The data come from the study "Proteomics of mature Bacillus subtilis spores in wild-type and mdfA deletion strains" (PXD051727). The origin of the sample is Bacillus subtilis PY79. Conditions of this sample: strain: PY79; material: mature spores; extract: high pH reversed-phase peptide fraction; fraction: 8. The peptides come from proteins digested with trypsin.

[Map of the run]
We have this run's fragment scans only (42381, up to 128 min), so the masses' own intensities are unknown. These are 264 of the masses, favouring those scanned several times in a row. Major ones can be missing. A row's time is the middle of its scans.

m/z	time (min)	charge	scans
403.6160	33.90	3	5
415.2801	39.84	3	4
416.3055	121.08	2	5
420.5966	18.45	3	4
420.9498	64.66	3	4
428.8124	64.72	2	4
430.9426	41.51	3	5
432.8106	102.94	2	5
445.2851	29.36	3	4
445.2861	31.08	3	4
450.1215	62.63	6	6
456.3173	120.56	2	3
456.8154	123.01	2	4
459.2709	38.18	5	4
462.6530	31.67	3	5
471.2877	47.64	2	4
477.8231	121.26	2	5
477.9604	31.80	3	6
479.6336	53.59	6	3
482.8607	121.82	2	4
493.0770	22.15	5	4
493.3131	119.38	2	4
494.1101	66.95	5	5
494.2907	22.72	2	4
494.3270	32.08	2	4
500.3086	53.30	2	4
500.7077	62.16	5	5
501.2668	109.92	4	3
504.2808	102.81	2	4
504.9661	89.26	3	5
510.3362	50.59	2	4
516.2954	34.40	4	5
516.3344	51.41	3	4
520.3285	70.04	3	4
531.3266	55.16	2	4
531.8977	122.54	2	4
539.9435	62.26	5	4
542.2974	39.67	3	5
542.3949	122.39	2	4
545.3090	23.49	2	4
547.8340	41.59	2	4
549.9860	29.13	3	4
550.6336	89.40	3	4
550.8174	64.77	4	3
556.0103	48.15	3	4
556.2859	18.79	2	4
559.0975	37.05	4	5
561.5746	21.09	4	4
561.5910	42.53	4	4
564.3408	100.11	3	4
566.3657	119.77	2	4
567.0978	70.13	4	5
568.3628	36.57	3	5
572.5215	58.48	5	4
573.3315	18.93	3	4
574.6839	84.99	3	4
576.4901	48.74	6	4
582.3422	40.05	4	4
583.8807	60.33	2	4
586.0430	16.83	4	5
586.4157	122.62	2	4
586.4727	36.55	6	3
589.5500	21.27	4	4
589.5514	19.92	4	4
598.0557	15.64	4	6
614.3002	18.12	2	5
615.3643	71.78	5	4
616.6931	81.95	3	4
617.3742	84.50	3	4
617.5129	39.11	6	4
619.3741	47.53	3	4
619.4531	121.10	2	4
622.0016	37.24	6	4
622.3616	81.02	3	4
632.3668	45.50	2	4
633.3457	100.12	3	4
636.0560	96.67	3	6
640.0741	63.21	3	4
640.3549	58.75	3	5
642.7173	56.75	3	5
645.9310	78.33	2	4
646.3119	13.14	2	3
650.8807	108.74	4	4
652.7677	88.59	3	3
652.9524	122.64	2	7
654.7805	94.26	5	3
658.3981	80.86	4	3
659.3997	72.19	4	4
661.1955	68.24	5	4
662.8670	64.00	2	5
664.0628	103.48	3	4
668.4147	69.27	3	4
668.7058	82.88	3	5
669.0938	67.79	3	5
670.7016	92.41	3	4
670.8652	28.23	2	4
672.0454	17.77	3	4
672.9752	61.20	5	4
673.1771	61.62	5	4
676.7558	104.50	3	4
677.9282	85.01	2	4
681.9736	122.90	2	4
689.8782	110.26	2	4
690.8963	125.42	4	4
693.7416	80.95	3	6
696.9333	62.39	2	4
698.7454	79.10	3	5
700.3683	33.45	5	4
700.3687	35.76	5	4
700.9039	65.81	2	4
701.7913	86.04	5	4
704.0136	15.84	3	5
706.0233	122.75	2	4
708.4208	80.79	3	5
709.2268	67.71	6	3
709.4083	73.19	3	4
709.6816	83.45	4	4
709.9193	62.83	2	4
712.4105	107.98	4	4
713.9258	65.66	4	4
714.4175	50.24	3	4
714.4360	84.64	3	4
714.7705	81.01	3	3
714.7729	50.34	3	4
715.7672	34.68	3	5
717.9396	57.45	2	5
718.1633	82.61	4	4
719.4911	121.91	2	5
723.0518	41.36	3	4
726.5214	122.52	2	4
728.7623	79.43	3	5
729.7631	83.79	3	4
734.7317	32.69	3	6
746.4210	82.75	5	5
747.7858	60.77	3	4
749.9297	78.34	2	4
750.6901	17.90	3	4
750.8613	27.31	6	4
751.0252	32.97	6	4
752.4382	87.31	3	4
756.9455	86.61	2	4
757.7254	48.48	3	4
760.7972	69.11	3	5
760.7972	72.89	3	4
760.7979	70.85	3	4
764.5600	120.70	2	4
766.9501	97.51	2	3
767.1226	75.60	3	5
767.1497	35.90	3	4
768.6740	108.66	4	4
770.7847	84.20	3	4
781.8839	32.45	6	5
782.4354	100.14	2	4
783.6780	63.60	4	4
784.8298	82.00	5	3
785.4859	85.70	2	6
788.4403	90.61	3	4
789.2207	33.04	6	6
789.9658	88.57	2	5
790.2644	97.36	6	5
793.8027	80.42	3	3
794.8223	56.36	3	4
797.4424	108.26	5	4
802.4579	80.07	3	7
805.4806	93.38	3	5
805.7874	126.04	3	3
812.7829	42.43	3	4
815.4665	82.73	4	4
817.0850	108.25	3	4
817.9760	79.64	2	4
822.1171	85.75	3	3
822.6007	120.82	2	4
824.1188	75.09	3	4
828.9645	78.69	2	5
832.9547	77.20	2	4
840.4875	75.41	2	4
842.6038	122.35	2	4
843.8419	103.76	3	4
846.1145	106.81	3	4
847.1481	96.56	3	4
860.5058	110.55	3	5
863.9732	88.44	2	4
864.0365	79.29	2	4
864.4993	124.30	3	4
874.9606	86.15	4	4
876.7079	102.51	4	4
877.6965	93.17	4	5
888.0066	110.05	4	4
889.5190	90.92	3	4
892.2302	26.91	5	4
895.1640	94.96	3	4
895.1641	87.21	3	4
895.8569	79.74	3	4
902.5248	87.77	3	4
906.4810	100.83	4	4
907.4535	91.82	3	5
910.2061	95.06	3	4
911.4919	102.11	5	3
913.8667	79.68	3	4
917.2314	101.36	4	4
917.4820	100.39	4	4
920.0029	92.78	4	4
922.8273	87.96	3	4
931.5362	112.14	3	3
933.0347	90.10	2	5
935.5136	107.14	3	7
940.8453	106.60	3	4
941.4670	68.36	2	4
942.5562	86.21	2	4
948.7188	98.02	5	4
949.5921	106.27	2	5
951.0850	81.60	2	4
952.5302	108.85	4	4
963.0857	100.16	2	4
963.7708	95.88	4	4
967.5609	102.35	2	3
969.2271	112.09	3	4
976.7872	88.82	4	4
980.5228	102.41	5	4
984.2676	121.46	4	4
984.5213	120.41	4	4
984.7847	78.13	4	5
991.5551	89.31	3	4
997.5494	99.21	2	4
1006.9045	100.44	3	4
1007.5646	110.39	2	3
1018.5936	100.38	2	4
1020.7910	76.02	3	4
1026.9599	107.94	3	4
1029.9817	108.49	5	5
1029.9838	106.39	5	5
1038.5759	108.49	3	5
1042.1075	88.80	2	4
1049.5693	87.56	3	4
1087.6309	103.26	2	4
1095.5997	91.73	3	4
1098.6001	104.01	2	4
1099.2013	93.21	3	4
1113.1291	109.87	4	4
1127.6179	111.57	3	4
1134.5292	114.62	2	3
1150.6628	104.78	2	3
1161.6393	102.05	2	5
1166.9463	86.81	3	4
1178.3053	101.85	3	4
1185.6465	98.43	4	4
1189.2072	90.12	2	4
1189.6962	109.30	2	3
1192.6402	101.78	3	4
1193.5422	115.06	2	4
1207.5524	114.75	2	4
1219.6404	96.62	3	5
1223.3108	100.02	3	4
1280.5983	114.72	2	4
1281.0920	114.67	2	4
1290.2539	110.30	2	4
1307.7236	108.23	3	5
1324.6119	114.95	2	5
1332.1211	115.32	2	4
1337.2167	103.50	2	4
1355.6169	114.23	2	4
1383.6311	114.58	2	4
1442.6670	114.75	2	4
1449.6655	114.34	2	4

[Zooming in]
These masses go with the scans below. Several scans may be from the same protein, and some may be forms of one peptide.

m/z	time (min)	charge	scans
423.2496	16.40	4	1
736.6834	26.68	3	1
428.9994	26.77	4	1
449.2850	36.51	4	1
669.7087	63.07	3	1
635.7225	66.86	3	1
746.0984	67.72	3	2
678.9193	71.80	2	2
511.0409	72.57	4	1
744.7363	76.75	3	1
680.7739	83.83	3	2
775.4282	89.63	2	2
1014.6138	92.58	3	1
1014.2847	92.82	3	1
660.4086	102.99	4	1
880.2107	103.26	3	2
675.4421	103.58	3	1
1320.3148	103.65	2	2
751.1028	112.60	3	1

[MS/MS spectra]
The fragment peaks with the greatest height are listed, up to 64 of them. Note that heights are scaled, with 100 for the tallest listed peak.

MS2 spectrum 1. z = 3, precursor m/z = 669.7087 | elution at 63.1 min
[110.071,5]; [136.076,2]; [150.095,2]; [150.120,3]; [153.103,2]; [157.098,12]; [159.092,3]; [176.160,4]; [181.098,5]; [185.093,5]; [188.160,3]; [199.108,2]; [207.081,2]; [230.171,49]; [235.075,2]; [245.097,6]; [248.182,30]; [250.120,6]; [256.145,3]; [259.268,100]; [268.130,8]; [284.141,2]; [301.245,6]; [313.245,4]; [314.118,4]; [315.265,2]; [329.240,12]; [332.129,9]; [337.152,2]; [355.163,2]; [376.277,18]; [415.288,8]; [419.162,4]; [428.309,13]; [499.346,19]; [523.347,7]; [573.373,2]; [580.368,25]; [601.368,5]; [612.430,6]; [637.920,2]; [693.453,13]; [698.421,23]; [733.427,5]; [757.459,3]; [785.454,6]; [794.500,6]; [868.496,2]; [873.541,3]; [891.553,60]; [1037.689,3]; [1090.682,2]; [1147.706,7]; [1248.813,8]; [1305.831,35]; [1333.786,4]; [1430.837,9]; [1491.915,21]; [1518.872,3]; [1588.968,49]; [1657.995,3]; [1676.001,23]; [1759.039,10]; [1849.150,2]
Fragment assignments:
* 157.10 = a2
* 159.09 = Imm-W
* 181.10 = int(PT-H2O)
* 185.09 = b2
* 199.11 = int(PT)
* 207.08 = int(M[Oxidation]S-CO)
* 230.17 = whole tag
* 235.08 = int(M[Oxidation]S)
* 245.10 = int(PM[Oxidation])
* 256.15 = int(PW-CO)
* 268.13 = b3-CH4SO
* 284.14 = int(PW)
* 314.12 = b3-H2O
* 332.13 = b3
* 355.16 = b4-CH4SO
* 376.28 = y1
* 415.29 = int(GK[TMT6plex])
* 419.16 = b4
* 523.35 = y2
* 580.37 = y3
* 601.37 = int(WGK[TMT6plex])
* 693.45 = y4
* 698.42 = int(PWGK[TMT6plex])
* 794.50 = y5
* 873.54 = y6-H2O
* 891.55 = y6
* 1248.81 = y7
* 1305.83 = y8
* 1491.92 = y9
* 1588.97 = y10
* 1658.00 = y11-H2O
* 1676.00 = y11
* 1759.04 = y12-CH4SO
Peptide: SPM[Oxidation]SPWGK[TMT6plex]PTLGFK[TMT6plex]
Match confidence: 0.99
Competing matches: nothing close
Protein: Large ribosomal subunit protein uL2 (rplB, P42919)

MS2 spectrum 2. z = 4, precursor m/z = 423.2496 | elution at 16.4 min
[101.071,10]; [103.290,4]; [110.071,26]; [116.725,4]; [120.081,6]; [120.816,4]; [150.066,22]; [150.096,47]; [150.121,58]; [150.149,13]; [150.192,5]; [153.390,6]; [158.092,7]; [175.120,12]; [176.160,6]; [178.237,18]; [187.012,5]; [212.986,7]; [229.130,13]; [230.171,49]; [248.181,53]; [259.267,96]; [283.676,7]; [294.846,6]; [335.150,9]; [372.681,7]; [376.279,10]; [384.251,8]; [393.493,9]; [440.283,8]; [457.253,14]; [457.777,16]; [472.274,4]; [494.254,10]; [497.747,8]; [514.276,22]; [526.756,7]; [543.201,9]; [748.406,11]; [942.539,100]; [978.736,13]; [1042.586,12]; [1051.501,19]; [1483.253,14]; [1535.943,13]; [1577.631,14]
Fragment assignments: no ion series assigned
Peptide: no reliable match

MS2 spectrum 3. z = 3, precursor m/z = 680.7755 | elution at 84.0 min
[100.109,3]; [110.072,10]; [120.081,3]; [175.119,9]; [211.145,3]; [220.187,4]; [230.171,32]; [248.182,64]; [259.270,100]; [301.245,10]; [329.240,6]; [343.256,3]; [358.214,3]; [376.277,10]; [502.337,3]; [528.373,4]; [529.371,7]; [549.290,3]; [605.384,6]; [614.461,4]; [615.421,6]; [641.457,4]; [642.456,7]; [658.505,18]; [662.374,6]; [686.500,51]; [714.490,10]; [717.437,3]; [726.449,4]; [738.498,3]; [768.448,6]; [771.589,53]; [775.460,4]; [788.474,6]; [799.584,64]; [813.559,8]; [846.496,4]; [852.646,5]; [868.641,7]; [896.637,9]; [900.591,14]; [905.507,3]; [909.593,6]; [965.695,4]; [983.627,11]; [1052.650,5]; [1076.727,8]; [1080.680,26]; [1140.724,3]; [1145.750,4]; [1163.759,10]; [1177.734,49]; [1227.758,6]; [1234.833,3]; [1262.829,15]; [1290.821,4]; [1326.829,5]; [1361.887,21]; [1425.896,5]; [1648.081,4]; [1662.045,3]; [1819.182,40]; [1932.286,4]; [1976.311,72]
Fragment assignments:
* 175.12 = y1
* 230.17 = whole tag
* 301.25 = a1
* 329.24 = b1
* 502.34 = y4
* 605.38 = b7-H2O++
* 615.42 = y5
* 658.51 = a2
* 686.50 = b2
* 714.49 = y6
* 771.59 = a3
* 799.58 = b3
* 813.56 = y7
* 868.64 = a4
* 896.64 = b4
* 900.59 = y8
* 983.63 = y9-CH4SO
* 1076.73 = b6-CH4SO
* 1080.68 = y10-CH4SO
* 1140.72 = b6
* 1163.76 = b7-CH4SO
* 1177.73 = y11-CH4SO
* 1227.76 = b7
* 1262.83 = b8-CH4SO
* 1290.82 = y12-CH4SO
* 1326.83 = b8
* 1425.90 = b9
* 1648.08 = y13-CH4SO
Peptide: [TMT6plex]-VK[TMT6plex]LPPM[Oxidation]SVVLLTLR
Match confidence: 0.90
Competing matches: nothing close
Protein: Intracellular exo-alpha-L-arabinofuranosidase 2 (abf2, P94552)

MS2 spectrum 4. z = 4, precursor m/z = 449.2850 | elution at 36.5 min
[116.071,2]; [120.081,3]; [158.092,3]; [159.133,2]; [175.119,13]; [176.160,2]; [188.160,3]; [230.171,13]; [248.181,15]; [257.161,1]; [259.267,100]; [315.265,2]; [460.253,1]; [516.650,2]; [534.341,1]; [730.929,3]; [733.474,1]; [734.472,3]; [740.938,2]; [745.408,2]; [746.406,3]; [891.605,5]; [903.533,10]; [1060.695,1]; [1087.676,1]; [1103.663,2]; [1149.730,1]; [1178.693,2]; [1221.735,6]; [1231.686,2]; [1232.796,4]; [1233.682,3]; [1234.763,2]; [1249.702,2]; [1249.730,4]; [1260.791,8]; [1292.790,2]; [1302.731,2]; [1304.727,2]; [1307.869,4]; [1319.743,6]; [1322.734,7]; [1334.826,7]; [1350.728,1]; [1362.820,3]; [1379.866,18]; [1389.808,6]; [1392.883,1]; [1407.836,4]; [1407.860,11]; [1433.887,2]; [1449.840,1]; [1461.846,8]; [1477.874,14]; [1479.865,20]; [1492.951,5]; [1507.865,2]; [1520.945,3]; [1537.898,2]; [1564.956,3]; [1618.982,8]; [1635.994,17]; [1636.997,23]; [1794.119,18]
Fragment assignments:
* 120.08 = Imm-F
* 158.09 = y1-NH3
* 175.12 = y1
* 230.17 = whole tag
* 257.16 = y2-NH3
* 534.34 = y4
* 891.61 = y5
* 903.53 = b4
* 1232.80 = a5
* 1260.79 = b5
* 1379.87 = a6
* 1407.86 = b6
* 1433.89 = y8-NH3
* 1492.95 = a7
* 1520.95 = b7
* 1794.12 = prec
Peptide: [TMT6plex]-NK[TMT6plex]SDK[TMT6plex]FIVR
Match confidence: 0.90
Competing matches: nothing close
Protein: Large ribosomal subunit protein uL2 (rplB, P42919)

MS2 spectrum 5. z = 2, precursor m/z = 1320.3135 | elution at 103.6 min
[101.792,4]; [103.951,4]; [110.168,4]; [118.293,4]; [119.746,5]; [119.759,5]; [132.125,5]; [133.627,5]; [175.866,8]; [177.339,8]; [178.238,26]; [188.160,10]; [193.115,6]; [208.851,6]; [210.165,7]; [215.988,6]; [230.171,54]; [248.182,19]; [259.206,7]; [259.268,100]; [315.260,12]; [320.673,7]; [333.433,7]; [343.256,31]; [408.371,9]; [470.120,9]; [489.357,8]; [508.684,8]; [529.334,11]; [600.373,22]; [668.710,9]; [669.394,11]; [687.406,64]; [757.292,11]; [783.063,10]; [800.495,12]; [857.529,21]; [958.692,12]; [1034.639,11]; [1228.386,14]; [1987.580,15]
Fragment assignments:
* 230.17 = whole tag
* 315.26 = a1
* 343.26 = b1
* 529.33 = b2
* 600.37 = b3
* 669.39 = b4-H2O
* 687.41 = b4
* 800.50 = b5
* 857.53 = y6
Peptide: [TMT6plex]-IWASIPVSIDLK[TMT6plex]PIAEAK[TMT6plex] as its M+1 isotope
Match confidence: 0.85
Competing matches: none of these, probability 0.15
Protein: Alanine--tRNA ligase (alaS, O34526)

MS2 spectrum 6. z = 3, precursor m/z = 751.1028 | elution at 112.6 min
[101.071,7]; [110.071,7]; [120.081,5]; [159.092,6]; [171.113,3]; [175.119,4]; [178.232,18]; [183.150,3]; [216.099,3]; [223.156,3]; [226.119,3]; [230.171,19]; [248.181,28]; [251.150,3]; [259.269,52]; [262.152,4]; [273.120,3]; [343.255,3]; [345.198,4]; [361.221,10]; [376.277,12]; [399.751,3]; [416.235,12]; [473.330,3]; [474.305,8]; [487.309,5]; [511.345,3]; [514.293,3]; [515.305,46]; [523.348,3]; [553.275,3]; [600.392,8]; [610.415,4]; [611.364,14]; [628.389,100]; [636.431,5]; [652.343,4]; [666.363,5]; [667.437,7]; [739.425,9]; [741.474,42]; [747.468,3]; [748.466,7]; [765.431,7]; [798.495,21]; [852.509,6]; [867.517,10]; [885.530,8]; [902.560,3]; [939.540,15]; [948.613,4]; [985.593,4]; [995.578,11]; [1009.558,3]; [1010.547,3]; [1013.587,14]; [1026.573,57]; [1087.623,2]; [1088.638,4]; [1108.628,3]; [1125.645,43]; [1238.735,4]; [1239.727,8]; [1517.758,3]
Fragment assignments:
* 101.07 = Imm-Q
* 110.07 = Imm-H
* 171.11 = int(AV)
* 175.12 = y1
* 216.10 = int(SQ)
* 223.16 = int(HI-CO)
* 230.17 = whole tag
* 251.15 = int(HI)
* 262.15 = y2
* 273.12 = int(GSQ)
* 345.20 = b1
* 361.22 = y3
* 416.24 = b2
* 474.31 = y4
* 487.31 = a3
* 515.31 = b3
* 600.39 = a4
* 611.36 = y5
* 628.39 = b4
* 739.43 = y6
* 741.47 = b5
* 798.50 = b6
* 852.51 = y7
* 867.52 = b7-H2O
* 885.53 = b7
* 939.54 = y8
* 985.59 = a8
* 995.58 = b17++
* 1013.59 = b8
* 1026.57 = y9
* 1125.65 = y10
* 1238.74 = y11
Peptide: [TMT6plex]-DAVLIGSQIVSSLQHIVSR
Match confidence: 0.99
Competing matches: nothing close
Protein: Putative amidohydrolase YhaA (yhaA, O07598)

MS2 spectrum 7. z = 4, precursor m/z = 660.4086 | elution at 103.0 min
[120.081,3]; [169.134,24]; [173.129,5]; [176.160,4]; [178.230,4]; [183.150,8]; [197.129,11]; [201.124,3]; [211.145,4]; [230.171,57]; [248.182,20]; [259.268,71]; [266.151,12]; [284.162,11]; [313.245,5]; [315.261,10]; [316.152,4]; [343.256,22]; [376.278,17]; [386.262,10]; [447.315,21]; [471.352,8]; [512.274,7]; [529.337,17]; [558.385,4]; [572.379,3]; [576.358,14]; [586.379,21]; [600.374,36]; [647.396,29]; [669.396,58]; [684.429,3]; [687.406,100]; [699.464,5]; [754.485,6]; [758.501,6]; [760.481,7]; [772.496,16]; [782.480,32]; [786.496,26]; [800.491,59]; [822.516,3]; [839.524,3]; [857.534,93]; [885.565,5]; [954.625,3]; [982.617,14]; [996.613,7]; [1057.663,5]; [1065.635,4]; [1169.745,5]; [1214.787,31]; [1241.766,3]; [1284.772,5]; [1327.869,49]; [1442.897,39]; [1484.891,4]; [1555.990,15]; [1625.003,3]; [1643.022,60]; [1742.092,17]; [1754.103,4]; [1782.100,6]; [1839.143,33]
Fragment assignments:
* 169.13 = int(PV-CO)
* 173.13 = int(SI-CO)
* 183.15 = int(IP-CO)
* 197.13 = int(PV)
* 201.12 = int(SI)
* 211.15 = int(IP)
* 230.17 = whole tag
* 266.15 = int(PVS-H2O)
* 284.16 = int(PVS)
* 315.26 = a1
* 316.15 = int(SID)
* 343.26 = b1
* 376.28 = y1
* 447.32 = y2
* 471.35 = int(LK[TMT6plex])
* 512.27 = int(PVSID)
* 529.34 = b2
* 572.38 = a3
* 576.36 = y3
* 586.38 = int(DLK[TMT6plex])
* 600.37 = b3
* 647.40 = y4
* 669.40 = b4-H2O
* 687.41 = b4
* 699.46 = int(IDLK[TMT6plex])
* 760.48 = y5
* 772.50 = a5
* 782.48 = b5-H2O
* 800.49 = b5
* 839.52 = y6-H2O
* 857.53 = y6
* 996.61 = b7
* 1065.64 = b8-H2O
* 1214.79 = y7
* 1327.87 = y8
* 1442.90 = y9
* 1555.99 = y10
* 1625.00 = y11-H2O
* 1643.02 = y11
* 1742.09 = y12
* 1754.10 = a12
* 1782.10 = b12
* 1839.14 = y13
Peptide: [TMT6plex]-IWASIPVSIDLK[TMT6plex]PIAEAK[TMT6plex]
Match confidence: 0.99
Competing matches: nothing close
Protein: Alanine--tRNA ligase (alaS, O34526)

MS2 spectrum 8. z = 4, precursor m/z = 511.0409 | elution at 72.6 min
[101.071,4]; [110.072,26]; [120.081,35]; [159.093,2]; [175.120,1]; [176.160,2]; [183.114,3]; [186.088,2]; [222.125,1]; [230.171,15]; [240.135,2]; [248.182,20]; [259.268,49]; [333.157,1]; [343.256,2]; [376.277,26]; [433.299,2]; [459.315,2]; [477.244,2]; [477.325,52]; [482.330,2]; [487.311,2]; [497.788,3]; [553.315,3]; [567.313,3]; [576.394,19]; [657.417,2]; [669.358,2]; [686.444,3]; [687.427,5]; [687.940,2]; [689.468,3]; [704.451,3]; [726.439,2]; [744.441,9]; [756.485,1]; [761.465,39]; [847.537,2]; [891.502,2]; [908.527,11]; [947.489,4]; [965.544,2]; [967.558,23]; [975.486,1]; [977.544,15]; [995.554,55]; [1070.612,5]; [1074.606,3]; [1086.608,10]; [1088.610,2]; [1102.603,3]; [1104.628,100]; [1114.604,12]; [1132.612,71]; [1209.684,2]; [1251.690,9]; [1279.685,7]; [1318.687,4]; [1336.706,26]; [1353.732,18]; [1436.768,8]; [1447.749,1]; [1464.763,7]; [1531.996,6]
Fragment assignments:
* 101.07 = Imm-Q
* 110.07 = Imm-H
* 120.08 = Imm-F
* 186.09 = int(GQ)
* 230.17 = whole tag
* 333.16 = int(FGQ)
* 343.26 = b1
* 376.28 = y1
* 459.32 = y2-H2O
* 477.33 = y2
* 482.33 = b2-NH3
* 576.39 = y3
* 686.44 = y4-H2O
* 687.43 = y4-NH3
* 704.45 = y4
* 744.44 = y5-NH3
* 891.50 = b5-NH3
* 908.53 = b5
* 967.56 = a6
* 977.54 = b6-H2O
* 995.55 = b6
* 1104.63 = a7
* 1114.60 = b7-H2O
* 1132.61 = b7
* 1251.69 = a8
* 1279.69 = b8
* 1318.69 = b9-H2O
* 1336.71 = b9
* 1436.77 = a10
* 1447.75 = b10-NH3
* 1464.76 = b10
Peptide: [TMT6plex]-LRFDFSHFGQVTK[TMT6plex] as its M+1 isotope
Match confidence: 0.98
Competing matches: nothing close
Protein: Alanine--tRNA ligase (alaS, O34526)

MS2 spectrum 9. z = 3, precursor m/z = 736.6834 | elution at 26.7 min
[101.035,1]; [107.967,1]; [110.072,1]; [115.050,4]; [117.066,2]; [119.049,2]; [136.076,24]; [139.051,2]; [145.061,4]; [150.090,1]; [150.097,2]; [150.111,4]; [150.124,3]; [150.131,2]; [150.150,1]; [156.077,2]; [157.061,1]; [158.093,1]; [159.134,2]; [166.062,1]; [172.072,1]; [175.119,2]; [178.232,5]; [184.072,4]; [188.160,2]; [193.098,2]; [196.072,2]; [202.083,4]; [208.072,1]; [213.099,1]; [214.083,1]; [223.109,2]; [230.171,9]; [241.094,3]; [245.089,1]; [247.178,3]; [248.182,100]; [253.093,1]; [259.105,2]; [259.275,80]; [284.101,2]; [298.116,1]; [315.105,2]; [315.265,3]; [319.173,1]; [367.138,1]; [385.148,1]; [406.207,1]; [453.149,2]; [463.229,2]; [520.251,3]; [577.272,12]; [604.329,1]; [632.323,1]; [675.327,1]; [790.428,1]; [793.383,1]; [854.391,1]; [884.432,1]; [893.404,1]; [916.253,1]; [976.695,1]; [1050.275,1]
Fragment assignments: no ion series assigned
Peptide: no confident match

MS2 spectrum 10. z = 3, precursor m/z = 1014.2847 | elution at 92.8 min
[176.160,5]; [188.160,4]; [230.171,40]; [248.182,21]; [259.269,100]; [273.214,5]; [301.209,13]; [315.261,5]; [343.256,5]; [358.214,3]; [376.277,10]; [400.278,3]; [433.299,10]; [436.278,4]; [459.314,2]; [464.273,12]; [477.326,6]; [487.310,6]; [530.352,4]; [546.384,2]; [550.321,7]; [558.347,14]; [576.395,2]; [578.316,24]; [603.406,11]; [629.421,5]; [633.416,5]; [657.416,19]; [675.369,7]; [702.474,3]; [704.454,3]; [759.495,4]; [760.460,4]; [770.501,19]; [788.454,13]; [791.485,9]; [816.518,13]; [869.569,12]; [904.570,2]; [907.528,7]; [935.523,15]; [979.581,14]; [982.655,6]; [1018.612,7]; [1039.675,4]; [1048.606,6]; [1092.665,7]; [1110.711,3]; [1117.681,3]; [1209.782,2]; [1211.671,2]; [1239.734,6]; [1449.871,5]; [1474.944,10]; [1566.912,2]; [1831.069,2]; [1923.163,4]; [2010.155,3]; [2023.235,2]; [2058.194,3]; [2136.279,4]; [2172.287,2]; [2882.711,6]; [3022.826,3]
Fragment assignments:
* 230.17 = whole tag
* 315.26 = a1
* 343.26 = b1
* 376.28 = y1
* 400.28 = b2
* 459.31 = a3
* 477.33 = y2
* 487.31 = b3
* 530.35 = a4
* 558.35 = b4
* 576.40 = y3
* 629.42 = a5
* 633.42 = y4
* 657.42 = b5
* 704.45 = y5
* 770.50 = b6
* 791.49 = y6
* 869.57 = b7
* 904.57 = y7
* 907.53 = y13-H2O++
* 982.66 = b8
* 1018.61 = y8
* 1039.68 = b9
* 1110.71 = b10
* 1117.68 = y9
* 1209.78 = b11
* 1474.94 = y10
* 1566.91 = b14
* 2023.24 = b16
* 2172.29 = y17
Peptide: [TMT6plex]-LGSAVIVLGAVQNDK[TMT6plex]VNISAGVTK[TMT6plex]
Match confidence: 0.99
Competing matches: nothing close
Protein: Alanine--tRNA ligase (alaS, O34526)

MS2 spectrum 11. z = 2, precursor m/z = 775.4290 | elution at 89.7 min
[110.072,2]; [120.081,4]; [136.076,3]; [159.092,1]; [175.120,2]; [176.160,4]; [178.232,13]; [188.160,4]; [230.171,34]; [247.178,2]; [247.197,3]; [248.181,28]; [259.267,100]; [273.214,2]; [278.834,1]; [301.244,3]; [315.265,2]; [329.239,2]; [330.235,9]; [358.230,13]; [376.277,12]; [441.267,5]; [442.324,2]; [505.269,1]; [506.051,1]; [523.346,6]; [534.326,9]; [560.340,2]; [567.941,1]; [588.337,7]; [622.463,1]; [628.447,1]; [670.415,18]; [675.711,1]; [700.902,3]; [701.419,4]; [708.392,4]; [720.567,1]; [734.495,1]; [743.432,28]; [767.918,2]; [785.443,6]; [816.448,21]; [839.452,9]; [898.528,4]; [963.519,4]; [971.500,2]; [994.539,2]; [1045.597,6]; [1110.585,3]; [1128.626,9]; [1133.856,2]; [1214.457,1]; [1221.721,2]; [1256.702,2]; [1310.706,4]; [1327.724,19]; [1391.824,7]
Fragment assignments:
* 120.08 = Imm-F
* 230.17 = whole tag
* 330.24 = a1
* 358.23 = b1
* 376.28 = y1
* 441.27 = b2-CH4SO
* 505.27 = b2
* 523.35 = y2
* 588.34 = b3-CH4SO
* 670.42 = y3
* 701.42 = b4-CH4SO
* 743.43 = prec-CH4SO++
* 785.44 = y4
* 816.45 = b5-CH4SO
* 898.53 = y5
* 963.52 = b6-CH4SO
* 1045.60 = y6
* 1110.59 = b7-CH4SO
* 1128.63 = y7-CH4SO
Peptide: [TMT6plex]-QM[Oxidation]FLDFFK[TMT6plex]
Match confidence: 0.99
Competing matches: nothing close
Protein: Alanine--tRNA ligase (alaS, O34526)

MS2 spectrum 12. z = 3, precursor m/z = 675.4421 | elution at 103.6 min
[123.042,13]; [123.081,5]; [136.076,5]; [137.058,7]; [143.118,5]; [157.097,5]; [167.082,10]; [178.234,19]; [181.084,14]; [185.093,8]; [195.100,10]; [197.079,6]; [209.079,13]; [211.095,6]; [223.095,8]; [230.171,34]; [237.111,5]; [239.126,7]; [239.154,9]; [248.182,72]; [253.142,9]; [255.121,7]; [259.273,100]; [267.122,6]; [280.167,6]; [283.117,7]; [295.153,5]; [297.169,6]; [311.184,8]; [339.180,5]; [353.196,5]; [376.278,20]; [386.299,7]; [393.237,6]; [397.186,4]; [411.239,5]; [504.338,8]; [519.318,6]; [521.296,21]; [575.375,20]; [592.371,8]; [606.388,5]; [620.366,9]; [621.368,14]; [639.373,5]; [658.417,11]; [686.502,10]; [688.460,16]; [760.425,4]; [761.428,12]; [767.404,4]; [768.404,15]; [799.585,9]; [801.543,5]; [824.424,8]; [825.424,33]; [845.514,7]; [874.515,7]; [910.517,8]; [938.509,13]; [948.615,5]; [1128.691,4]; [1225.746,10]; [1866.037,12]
Fragment assignments:
* 230.17 = whole tag
* 606.39 = b7++
* 686.50 = b2
* 799.59 = b3
* 1128.69 = y10
* 1225.75 = y11
Peptide: [TMT6plex]-VK[TMT6plex]LPPMSVVLLTLR
Match confidence: 0.90
Competing matches: nothing close
Protein: Intracellular exo-alpha-L-arabinofuranosidase 2 (abf2, P94552)

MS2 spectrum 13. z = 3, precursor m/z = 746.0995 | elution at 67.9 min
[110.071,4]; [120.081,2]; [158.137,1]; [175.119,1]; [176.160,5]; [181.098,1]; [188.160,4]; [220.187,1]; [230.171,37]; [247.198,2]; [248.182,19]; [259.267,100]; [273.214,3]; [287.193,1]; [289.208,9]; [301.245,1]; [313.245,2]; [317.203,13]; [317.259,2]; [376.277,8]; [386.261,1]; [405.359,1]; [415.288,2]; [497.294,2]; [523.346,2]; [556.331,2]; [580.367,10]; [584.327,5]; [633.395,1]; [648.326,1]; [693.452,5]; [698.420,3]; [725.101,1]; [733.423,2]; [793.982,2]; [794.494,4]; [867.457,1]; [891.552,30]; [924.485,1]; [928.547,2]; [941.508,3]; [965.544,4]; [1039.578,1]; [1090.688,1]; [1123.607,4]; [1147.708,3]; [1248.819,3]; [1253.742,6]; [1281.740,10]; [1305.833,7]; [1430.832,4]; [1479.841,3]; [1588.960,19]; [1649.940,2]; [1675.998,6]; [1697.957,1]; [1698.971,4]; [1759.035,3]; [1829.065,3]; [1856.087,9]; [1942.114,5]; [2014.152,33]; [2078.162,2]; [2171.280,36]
Compared with scan 1, this peptide measures about 229.17 Da heavier. The peaks in common include scan 1's y3, y4, y5, y6, y7, y8, y10 and y11. Moved by the same mass: that scan's b4 to 648.33.
Fragment assignments:
* 120.08 = Imm-F
* 230.17 = whole tag
* 289.21 = a1
* 317.20 = b1
* 376.28 = y1
* 386.26 = a2
* 497.29 = b3-CH4SO
* 523.35 = y2
* 580.37 = y3
* 584.33 = b4-CH4SO
* 648.33 = b4
* 693.45 = y4
* 698.42 = int(PWGK[TMT6plex])
* 794.49 = y5
* 867.46 = b6-CH4SO
* 891.55 = y6
* 924.49 = b7-CH4SO
* 1248.82 = y7
* 1281.74 = b8-CH4SO
* 1305.83 = y8
* 1479.84 = b10-CH4SO
* 1588.96 = y10
* 1649.94 = b12-CH4SO
* 1676.00 = y11
* 1759.04 = y12-CH4SO
* 1856.09 = y13-CH4SO
Peptide: [TMT6plex]-SPM[Oxidation]SPWGK[TMT6plex]PTLGFK[TMT6plex]
Match confidence: 0.99
Competing matches: nothing close
Protein: Large ribosomal subunit protein uL2 (rplB, P42919)

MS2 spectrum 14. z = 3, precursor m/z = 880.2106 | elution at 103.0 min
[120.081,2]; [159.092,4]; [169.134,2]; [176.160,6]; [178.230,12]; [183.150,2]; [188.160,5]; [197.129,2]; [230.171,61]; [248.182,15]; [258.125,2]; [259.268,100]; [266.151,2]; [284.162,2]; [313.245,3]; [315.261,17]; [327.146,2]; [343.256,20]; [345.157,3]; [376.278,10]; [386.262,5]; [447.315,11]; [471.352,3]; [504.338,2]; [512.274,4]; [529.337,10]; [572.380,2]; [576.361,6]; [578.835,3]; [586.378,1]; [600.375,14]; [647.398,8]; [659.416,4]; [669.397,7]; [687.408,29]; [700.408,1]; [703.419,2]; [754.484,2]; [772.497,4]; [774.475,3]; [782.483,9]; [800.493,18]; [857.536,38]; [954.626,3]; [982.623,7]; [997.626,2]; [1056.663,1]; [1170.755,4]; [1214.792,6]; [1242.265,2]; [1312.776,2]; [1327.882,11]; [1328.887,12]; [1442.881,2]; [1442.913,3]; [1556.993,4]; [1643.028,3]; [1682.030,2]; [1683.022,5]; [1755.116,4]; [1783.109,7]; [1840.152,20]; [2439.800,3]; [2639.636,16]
Same neutral mass as scan 7, at another charge and at about the same time. Recurring here: scan 7's y2, y3, y4, y6, y7, y8, y9 and y11.
Fragment assignments:
* 159.09 = Imm-W
* 230.17 = whole tag
* 266.15 = int(PVS-H2O)
* 284.16 = int(PVS)
* 315.26 = a1
* 327.15 = int(WAS-H2O)
* 343.26 = b1
* 345.16 = int(WAS)
* 376.28 = y1
* 447.32 = y2
* 512.27 = int(PVSID)
* 529.34 = b2
* 572.38 = a3
* 576.36 = y3
* 586.38 = int(DLK[TMT6plex])
* 600.38 = b3
* 647.40 = y4
* 659.42 = a4
* 669.40 = b4-H2O
* 687.41 = b4
* 772.50 = a5
* 782.48 = b5-H2O
* 800.49 = b5
* 857.54 = y6
* 1214.79 = y7
* 1327.88 = y8
* 1328.89 = y8 isotope
* 1442.91 = y9
* 1643.03 = y11
Peptide: [TMT6plex]-IWASIPVSIDLK[TMT6plex]PIAEAK[TMT6plex]
Match confidence: 0.99
Competing matches: nothing close
Protein: Alanine--tRNA ligase (alaS, O34526)

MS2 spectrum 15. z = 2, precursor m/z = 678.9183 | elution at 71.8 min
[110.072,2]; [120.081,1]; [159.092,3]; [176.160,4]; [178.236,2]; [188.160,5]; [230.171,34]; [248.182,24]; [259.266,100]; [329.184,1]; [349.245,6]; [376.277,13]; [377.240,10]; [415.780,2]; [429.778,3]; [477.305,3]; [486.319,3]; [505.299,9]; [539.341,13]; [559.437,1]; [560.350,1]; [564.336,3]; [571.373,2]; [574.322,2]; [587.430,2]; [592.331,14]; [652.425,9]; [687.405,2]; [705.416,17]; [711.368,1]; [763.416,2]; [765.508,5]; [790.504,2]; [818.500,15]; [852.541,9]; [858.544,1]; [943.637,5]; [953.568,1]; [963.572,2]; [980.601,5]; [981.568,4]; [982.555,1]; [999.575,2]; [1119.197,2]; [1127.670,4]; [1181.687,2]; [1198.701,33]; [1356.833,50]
Fragment assignments:
* 120.08 = Imm-F
* 230.17 = whole tag
* 329.18 = int(QSL)
* 349.25 = a1
* 376.28 = y1
* 377.24 = b1
* 477.31 = a2
* 505.30 = b2
* 539.34 = y2
* 564.34 = a3
* 574.32 = b3-H2O
* 592.33 = b3
* 652.43 = y3
* 687.41 = b4-H2O
* 705.42 = b4
* 765.51 = y4
* 790.50 = a5
* 818.50 = b5
* 852.54 = y5
* 953.57 = a6
* 963.57 = y6-NH3
* 980.60 = y6
* 981.57 = b6
* 1356.83 = prec
Peptide: [TMT6plex]-FQSLLYK[TMT6plex]
Match confidence: 0.99
Competing matches: nothing close
Protein: Uncharacterized protein YjcP (yjcP, O31638)

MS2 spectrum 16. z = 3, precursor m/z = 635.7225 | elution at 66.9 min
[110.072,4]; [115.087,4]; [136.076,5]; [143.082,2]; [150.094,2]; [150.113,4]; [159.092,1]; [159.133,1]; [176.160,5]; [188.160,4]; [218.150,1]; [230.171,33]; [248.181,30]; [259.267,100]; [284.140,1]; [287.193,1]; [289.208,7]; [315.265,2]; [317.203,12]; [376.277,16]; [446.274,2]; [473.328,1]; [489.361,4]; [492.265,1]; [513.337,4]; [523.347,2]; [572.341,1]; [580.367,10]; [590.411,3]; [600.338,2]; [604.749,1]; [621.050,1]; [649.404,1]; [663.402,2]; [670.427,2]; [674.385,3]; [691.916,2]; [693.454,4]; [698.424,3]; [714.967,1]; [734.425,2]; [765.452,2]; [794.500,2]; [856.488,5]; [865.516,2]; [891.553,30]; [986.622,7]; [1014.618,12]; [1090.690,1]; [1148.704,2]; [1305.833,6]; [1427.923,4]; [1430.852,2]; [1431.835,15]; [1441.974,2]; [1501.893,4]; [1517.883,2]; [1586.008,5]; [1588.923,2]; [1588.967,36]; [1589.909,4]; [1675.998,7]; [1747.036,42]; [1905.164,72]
Relative to scan 1, the neutral mass is about 101.96 Da lighter. Shared peaks include that scan's y1, y2, y3, y4, y5, y6, y8 and y10. Moved by the same mass: scan 1's b4 to 317.20 (b1 here).
Fragment assignments:
* 159.09 = Imm-W
* 230.17 = whole tag
* 289.21 = a1
* 317.20 = b1
* 376.28 = y1
* 523.35 = y2
* 572.34 = a3
* 580.37 = y3
* 600.34 = b3
* 663.40 = b8++
* 691.92 = b9++
* 693.45 = y4
* 698.42 = int(PWGK[TMT6plex])
* 765.45 = b10++
* 794.50 = y5
* 891.55 = y6
* 986.62 = a5
* 1014.62 = b5
* 1305.83 = y8
* 1588.97 = y10
* 1905.16 = prec
Peptide: [TMT6plex]-SPWGK[TMT6plex]PTLGFK[TMT6plex]
Match confidence: 0.99
Competing matches: nothing close
Protein: Large ribosomal subunit protein uL2 (rplB, P42919)

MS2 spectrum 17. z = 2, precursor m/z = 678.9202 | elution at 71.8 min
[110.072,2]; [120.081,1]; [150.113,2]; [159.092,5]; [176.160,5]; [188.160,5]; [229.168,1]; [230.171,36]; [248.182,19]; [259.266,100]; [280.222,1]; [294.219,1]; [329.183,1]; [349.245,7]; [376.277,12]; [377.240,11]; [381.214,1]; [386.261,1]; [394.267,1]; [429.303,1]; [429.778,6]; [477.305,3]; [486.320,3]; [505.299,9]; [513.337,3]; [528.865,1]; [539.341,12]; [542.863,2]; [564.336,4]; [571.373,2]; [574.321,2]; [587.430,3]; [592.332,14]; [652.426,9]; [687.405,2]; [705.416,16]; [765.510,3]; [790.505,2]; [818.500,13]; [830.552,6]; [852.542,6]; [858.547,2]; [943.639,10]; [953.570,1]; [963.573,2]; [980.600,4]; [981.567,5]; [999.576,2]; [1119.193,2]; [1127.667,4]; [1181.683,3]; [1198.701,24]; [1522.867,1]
Same precursor as scan 15 and at about the same time. Shared peaks include that scan's b5, b6, y1, y2, y3, y4, y5 and y6.
Fragment assignments:
* 120.08 = Imm-F
* 230.17 = whole tag
* 329.18 = int(QSL)
* 349.25 = a1
* 376.28 = y1
* 377.24 = b1
* 477.31 = a2
* 505.30 = b2
* 539.34 = y2
* 564.34 = a3
* 574.32 = b3-H2O
* 592.33 = b3
* 652.43 = y3
* 687.41 = b4-H2O
* 705.42 = b4
* 765.51 = y4
* 790.51 = a5
* 818.50 = b5
* 852.54 = y5
* 953.57 = a6
* 963.57 = y6-NH3
* 980.60 = y6
* 981.57 = b6
Peptide: [TMT6plex]-FQSLLYK[TMT6plex]
Match confidence: 0.99
Competing matches: nothing close
Protein: Uncharacterized protein YjcP (yjcP, O31638)

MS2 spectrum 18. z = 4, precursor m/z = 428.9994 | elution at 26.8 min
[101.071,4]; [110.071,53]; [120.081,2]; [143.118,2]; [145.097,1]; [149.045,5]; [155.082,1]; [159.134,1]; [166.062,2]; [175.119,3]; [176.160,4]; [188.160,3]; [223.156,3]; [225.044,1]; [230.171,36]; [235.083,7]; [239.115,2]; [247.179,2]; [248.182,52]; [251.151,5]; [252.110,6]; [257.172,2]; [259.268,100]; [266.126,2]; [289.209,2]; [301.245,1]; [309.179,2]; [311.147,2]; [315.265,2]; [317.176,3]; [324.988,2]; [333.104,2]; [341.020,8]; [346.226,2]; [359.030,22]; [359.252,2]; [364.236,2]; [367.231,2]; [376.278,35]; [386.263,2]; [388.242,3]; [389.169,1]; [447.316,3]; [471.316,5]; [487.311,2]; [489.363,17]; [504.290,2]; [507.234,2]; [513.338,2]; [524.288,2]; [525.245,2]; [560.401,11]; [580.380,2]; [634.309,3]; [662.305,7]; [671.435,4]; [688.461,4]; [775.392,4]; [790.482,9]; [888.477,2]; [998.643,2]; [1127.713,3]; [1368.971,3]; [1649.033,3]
Fragment assignments:
* 101.07 = Imm-Q
* 110.07 = Imm-H
* 230.17 = whole tag
* 235.08 = b2-NH3
* 252.11 = b2
* 359.25 = y1-NH3
* 364.24 = int(HLL)
* 376.28 = y1
* 489.36 = y2
* 507.23 = b5-H2O
* 525.25 = b5
* 560.40 = y3
* 634.31 = a6
* 662.31 = b6
* 671.44 = y4-NH3
* 688.46 = y4
* 775.39 = b7
* 888.48 = b8
Peptide: NHTATHLLHQALK[TMT6plex]
Match confidence: 0.99
Competing matches: nothing close
Protein: Alanine--tRNA ligase (alaS, O34526)

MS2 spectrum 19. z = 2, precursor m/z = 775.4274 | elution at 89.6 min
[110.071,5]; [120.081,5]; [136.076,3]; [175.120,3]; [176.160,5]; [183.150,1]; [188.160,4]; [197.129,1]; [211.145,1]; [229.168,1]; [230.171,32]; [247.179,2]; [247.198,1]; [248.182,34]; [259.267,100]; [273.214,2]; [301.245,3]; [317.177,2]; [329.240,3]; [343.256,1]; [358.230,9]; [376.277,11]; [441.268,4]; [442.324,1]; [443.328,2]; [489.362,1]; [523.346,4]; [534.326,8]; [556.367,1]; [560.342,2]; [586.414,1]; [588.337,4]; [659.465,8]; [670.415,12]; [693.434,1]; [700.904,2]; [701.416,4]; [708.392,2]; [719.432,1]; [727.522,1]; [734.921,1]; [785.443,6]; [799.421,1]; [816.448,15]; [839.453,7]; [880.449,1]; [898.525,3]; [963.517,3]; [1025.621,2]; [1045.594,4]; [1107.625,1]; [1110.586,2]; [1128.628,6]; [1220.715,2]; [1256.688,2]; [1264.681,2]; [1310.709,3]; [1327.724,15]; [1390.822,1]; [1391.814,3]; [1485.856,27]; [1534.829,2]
The same precursor as scan 11 and at about the same time. The peaks in common include scan 11's b1, y1, y2, y3, y4, y5 and y6.
Fragment assignments:
* 120.08 = Imm-F
* 230.17 = whole tag
* 358.23 = b1
* 376.28 = y1
* 441.27 = b2-CH4SO
* 523.35 = y2
* 588.34 = b3-CH4SO
* 670.42 = y3
* 701.42 = b4-CH4SO
* 785.44 = y4
* 816.45 = b5-CH4SO
* 880.45 = b5
* 898.53 = y5
* 963.52 = b6-CH4SO
* 1045.59 = y6
* 1110.59 = b7-CH4SO
* 1128.63 = y7-CH4SO
Peptide: [TMT6plex]-QM[Oxidation]FLDFFK[TMT6plex]
Match confidence: 0.90
Competing matches: nothing close
Protein: Alanine--tRNA ligase (alaS, O34526)

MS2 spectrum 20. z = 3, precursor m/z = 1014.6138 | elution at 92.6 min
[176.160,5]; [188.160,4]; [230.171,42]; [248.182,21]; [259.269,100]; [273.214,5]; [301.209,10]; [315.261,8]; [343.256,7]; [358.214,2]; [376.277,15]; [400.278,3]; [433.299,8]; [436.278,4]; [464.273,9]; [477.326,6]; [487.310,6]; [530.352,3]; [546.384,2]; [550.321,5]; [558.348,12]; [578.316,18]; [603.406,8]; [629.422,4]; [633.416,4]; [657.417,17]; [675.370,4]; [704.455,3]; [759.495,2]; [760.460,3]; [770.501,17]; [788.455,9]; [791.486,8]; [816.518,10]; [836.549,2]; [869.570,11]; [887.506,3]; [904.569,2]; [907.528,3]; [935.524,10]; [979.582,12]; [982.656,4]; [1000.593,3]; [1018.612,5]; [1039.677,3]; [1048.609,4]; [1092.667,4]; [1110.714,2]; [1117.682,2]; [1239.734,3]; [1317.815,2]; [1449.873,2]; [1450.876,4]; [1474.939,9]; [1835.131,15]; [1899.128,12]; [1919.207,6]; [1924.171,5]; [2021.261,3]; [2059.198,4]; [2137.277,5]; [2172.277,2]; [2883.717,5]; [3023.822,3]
Fragment assignments:
* 230.17 = whole tag
* 315.26 = a1
* 343.26 = b1
* 376.28 = y1
* 400.28 = b2
* 477.33 = y2
* 487.31 = b3
* 530.35 = a4
* 558.35 = b4
* 629.42 = a5
* 633.42 = y4
* 657.42 = b5
* 704.46 = y5
* 770.50 = b6
* 791.49 = y6
* 869.57 = b7
* 904.57 = y7
* 907.53 = y13-H2O++
* 982.66 = b8
* 1018.61 = y8
* 1039.68 = b9
* 1110.71 = b10
* 1117.68 = y9
* 1474.94 = y10
* 1924.17 = b15
* 2059.20 = y16
* 2137.28 = b17
* 2172.28 = y17
Peptide: [TMT6plex]-LGSAVIVLGAVQNDK[TMT6plex]VNISAGVTK[TMT6plex] as its M+1 isotope
Match confidence: 0.99
Competing matches: nothing close
Protein: Alanine--tRNA ligase (alaS, O34526)

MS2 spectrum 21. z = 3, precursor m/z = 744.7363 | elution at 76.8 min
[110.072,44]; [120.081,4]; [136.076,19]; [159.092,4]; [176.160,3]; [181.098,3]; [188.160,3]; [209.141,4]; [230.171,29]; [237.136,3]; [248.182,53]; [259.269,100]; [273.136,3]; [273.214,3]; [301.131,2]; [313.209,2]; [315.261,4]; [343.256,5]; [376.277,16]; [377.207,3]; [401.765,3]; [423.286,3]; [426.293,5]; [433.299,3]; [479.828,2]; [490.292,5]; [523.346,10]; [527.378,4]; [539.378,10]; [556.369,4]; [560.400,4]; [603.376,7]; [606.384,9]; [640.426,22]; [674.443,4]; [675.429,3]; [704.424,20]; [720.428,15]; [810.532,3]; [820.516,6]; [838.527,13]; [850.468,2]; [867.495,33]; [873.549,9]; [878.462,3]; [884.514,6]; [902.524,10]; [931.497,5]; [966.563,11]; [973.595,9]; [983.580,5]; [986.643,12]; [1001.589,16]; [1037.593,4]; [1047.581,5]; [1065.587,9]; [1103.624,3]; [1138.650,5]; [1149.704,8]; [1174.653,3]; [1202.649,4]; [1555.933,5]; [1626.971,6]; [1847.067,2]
Fragment assignments:
* 110.07 = Imm-H
* 120.08 = Imm-F
* 136.08 = Imm-Y
* 230.17 = whole tag
* 376.28 = y1
* 377.21 = b1
* 426.29 = b2-CH4SO
* 490.29 = b2
* 523.35 = y2
* 539.38 = b3-CH4SO
* 603.38 = b3
* 606.38 = y3-CH4SO
* 640.43 = b4-CH4SO
* 704.42 = b4
* 720.43 = y4-CH4SO
* 838.53 = b6-CH4SO
* 867.50 = y5-CH4SO
* 884.51 = b6-H2O
* 902.52 = b6
* 931.50 = y5
* 966.56 = y6-CH4SO
* 1001.59 = b7-CH4SO
* 1037.59 = a7
* 1047.58 = b7-H2O
* 1065.59 = b7
* 1103.62 = y7-CH4SO
* 1138.65 = b8-CH4SO
* 1174.65 = a8
* 1202.65 = b8
Peptide: [TMT6plex]-M[Oxidation]LLTPTYHVFNM[Oxidation]FK[TMT6plex]
Match confidence: 0.99
Competing matches: nothing close
Protein: Intracellular exo-alpha-L-arabinofuranosidase 2 (abf2, P94552)

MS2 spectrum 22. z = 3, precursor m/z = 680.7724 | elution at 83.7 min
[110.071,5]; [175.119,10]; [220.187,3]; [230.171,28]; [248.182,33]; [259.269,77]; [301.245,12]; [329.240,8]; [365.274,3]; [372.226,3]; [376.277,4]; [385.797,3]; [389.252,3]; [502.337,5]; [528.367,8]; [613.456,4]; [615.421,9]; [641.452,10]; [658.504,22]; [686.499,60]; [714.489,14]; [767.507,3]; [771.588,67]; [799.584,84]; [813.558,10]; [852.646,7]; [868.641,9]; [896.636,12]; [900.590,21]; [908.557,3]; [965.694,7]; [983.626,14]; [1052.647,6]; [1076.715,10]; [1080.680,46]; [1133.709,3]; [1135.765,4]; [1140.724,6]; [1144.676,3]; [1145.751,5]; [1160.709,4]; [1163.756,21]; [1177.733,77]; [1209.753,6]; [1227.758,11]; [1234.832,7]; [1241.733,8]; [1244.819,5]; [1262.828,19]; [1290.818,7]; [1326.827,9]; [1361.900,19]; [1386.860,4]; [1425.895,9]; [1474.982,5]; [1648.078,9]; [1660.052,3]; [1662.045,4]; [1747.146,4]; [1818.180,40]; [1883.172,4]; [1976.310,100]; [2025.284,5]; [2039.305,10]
The same precursor as scan 3 and at about the same time. Shared peaks include scan 3's b8, b9, y1, y4, y5, y6, y7 and y8.
Fragment assignments:
* 175.12 = y1
* 230.17 = whole tag
* 301.25 = a1
* 329.24 = b1
* 372.23 = y3-NH3
* 389.25 = y3
* 502.34 = y4
* 615.42 = y5
* 658.50 = a2
* 686.50 = b2
* 714.49 = y6
* 771.59 = a3
* 799.58 = b3
* 813.56 = y7
* 868.64 = a4
* 896.64 = b4
* 900.59 = y8
* 983.63 = y9-CH4SO
* 1080.68 = y10-CH4SO
* 1140.72 = b6
* 1144.68 = y10
* 1163.76 = b7-CH4SO
* 1177.73 = y11-CH4SO
* 1209.75 = b7-H2O
* 1227.76 = b7
* 1241.73 = y11
* 1262.83 = b8-CH4SO
* 1290.82 = y12-CH4SO
* 1326.83 = b8
* 1361.90 = b9-CH4SO
* 1425.90 = b9
* 1474.98 = b10-CH4SO
* 1648.08 = y13-CH4SO
Peptide: [TMT6plex]-VK[TMT6plex]LPPM[Oxidation]SVVLLTLR
Match confidence: 0.99
Competing matches: nothing close
Protein: Intracellular exo-alpha-L-arabinofuranosidase 2 (abf2, P94552)

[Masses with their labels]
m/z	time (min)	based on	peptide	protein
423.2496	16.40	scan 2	unknown	-
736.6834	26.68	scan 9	unknown	-
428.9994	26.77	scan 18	NHTATHLLHQALK[TMT6plex]	alaS
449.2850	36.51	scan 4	[TMT6plex]-NK[TMT6plex]SDK[TMT6plex]FIVR	rplB
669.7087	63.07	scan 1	SPM[Oxidation]SPWGK[TMT6plex]PTLGFK[TMT6plex]	rplB
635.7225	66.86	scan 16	[TMT6plex]-SPWGK[TMT6plex]PTLGFK[TMT6plex]	rplB
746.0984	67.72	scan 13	[TMT6plex]-SPM[Oxidation]SPWGK[TMT6plex]PTLGFK[TMT6plex]	rplB
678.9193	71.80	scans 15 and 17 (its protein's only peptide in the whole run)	[TMT6plex]-FQSLLYK[TMT6plex]	yjcP (rests on one peptide)
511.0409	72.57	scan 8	[TMT6plex]-LRFDFSHFGQVTK[TMT6plex] as its M+1 isotope	alaS
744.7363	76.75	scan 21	[TMT6plex]-M[Oxidation]LLTPTYHVFNM[Oxidation]FK[TMT6plex]	abf2
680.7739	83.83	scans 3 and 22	[TMT6plex]-VK[TMT6plex]LPPM[Oxidation]SVVLLTLR	abf2
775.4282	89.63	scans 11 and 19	[TMT6plex]-QM[Oxidation]FLDFFK[TMT6plex]	alaS
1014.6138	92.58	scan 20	[TMT6plex]-LGSAVIVLGAVQNDK[TMT6plex]VNISAGVTK[TMT6plex] as its M+1 isotope	alaS
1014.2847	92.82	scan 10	[TMT6plex]-LGSAVIVLGAVQNDK[TMT6plex]VNISAGVTK[TMT6plex]	alaS
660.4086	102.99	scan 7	[TMT6plex]-IWASIPVSIDLK[TMT6plex]PIAEAK[TMT6plex]	alaS
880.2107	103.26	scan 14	[TMT6plex]-IWASIPVSIDLK[TMT6plex]PIAEAK[TMT6plex]	alaS
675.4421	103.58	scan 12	[TMT6plex]-VK[TMT6plex]LPPMSVVLLTLR	abf2
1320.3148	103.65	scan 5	[TMT6plex]-IWASIPVSIDLK[TMT6plex]PIAEAK[TMT6plex] as its M+1 isotope	alaS
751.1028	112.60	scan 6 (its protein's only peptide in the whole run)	[TMT6plex]-DAVLIGSQIVSSLQHIVSR	yhaA (rests on one peptide)

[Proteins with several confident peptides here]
- Scans 1, 4, 13 and 16: 3 peptides of Large ribosomal subunit protein uL2 (rplB, P42919). These scans cover residues 245-258 and 264-272 of its 277 residues.
- Scans 3, 12, 21 and 22: 2 peptides of Intracellular exo-alpha-L-arabinofuranosidase 2 (abf2, P94552). These scans cover residues 360-373 and 479-492 of its 495 residues.
- Scans 5, 7, 8, 10, 11, 14, 18, 19 and 20: 5 peptides of Alanine--tRNA ligase (alaS, O34526). These scans cover residues 11-18, 565-577, 596-608, 622-639 and 799-822 of its 878 residues.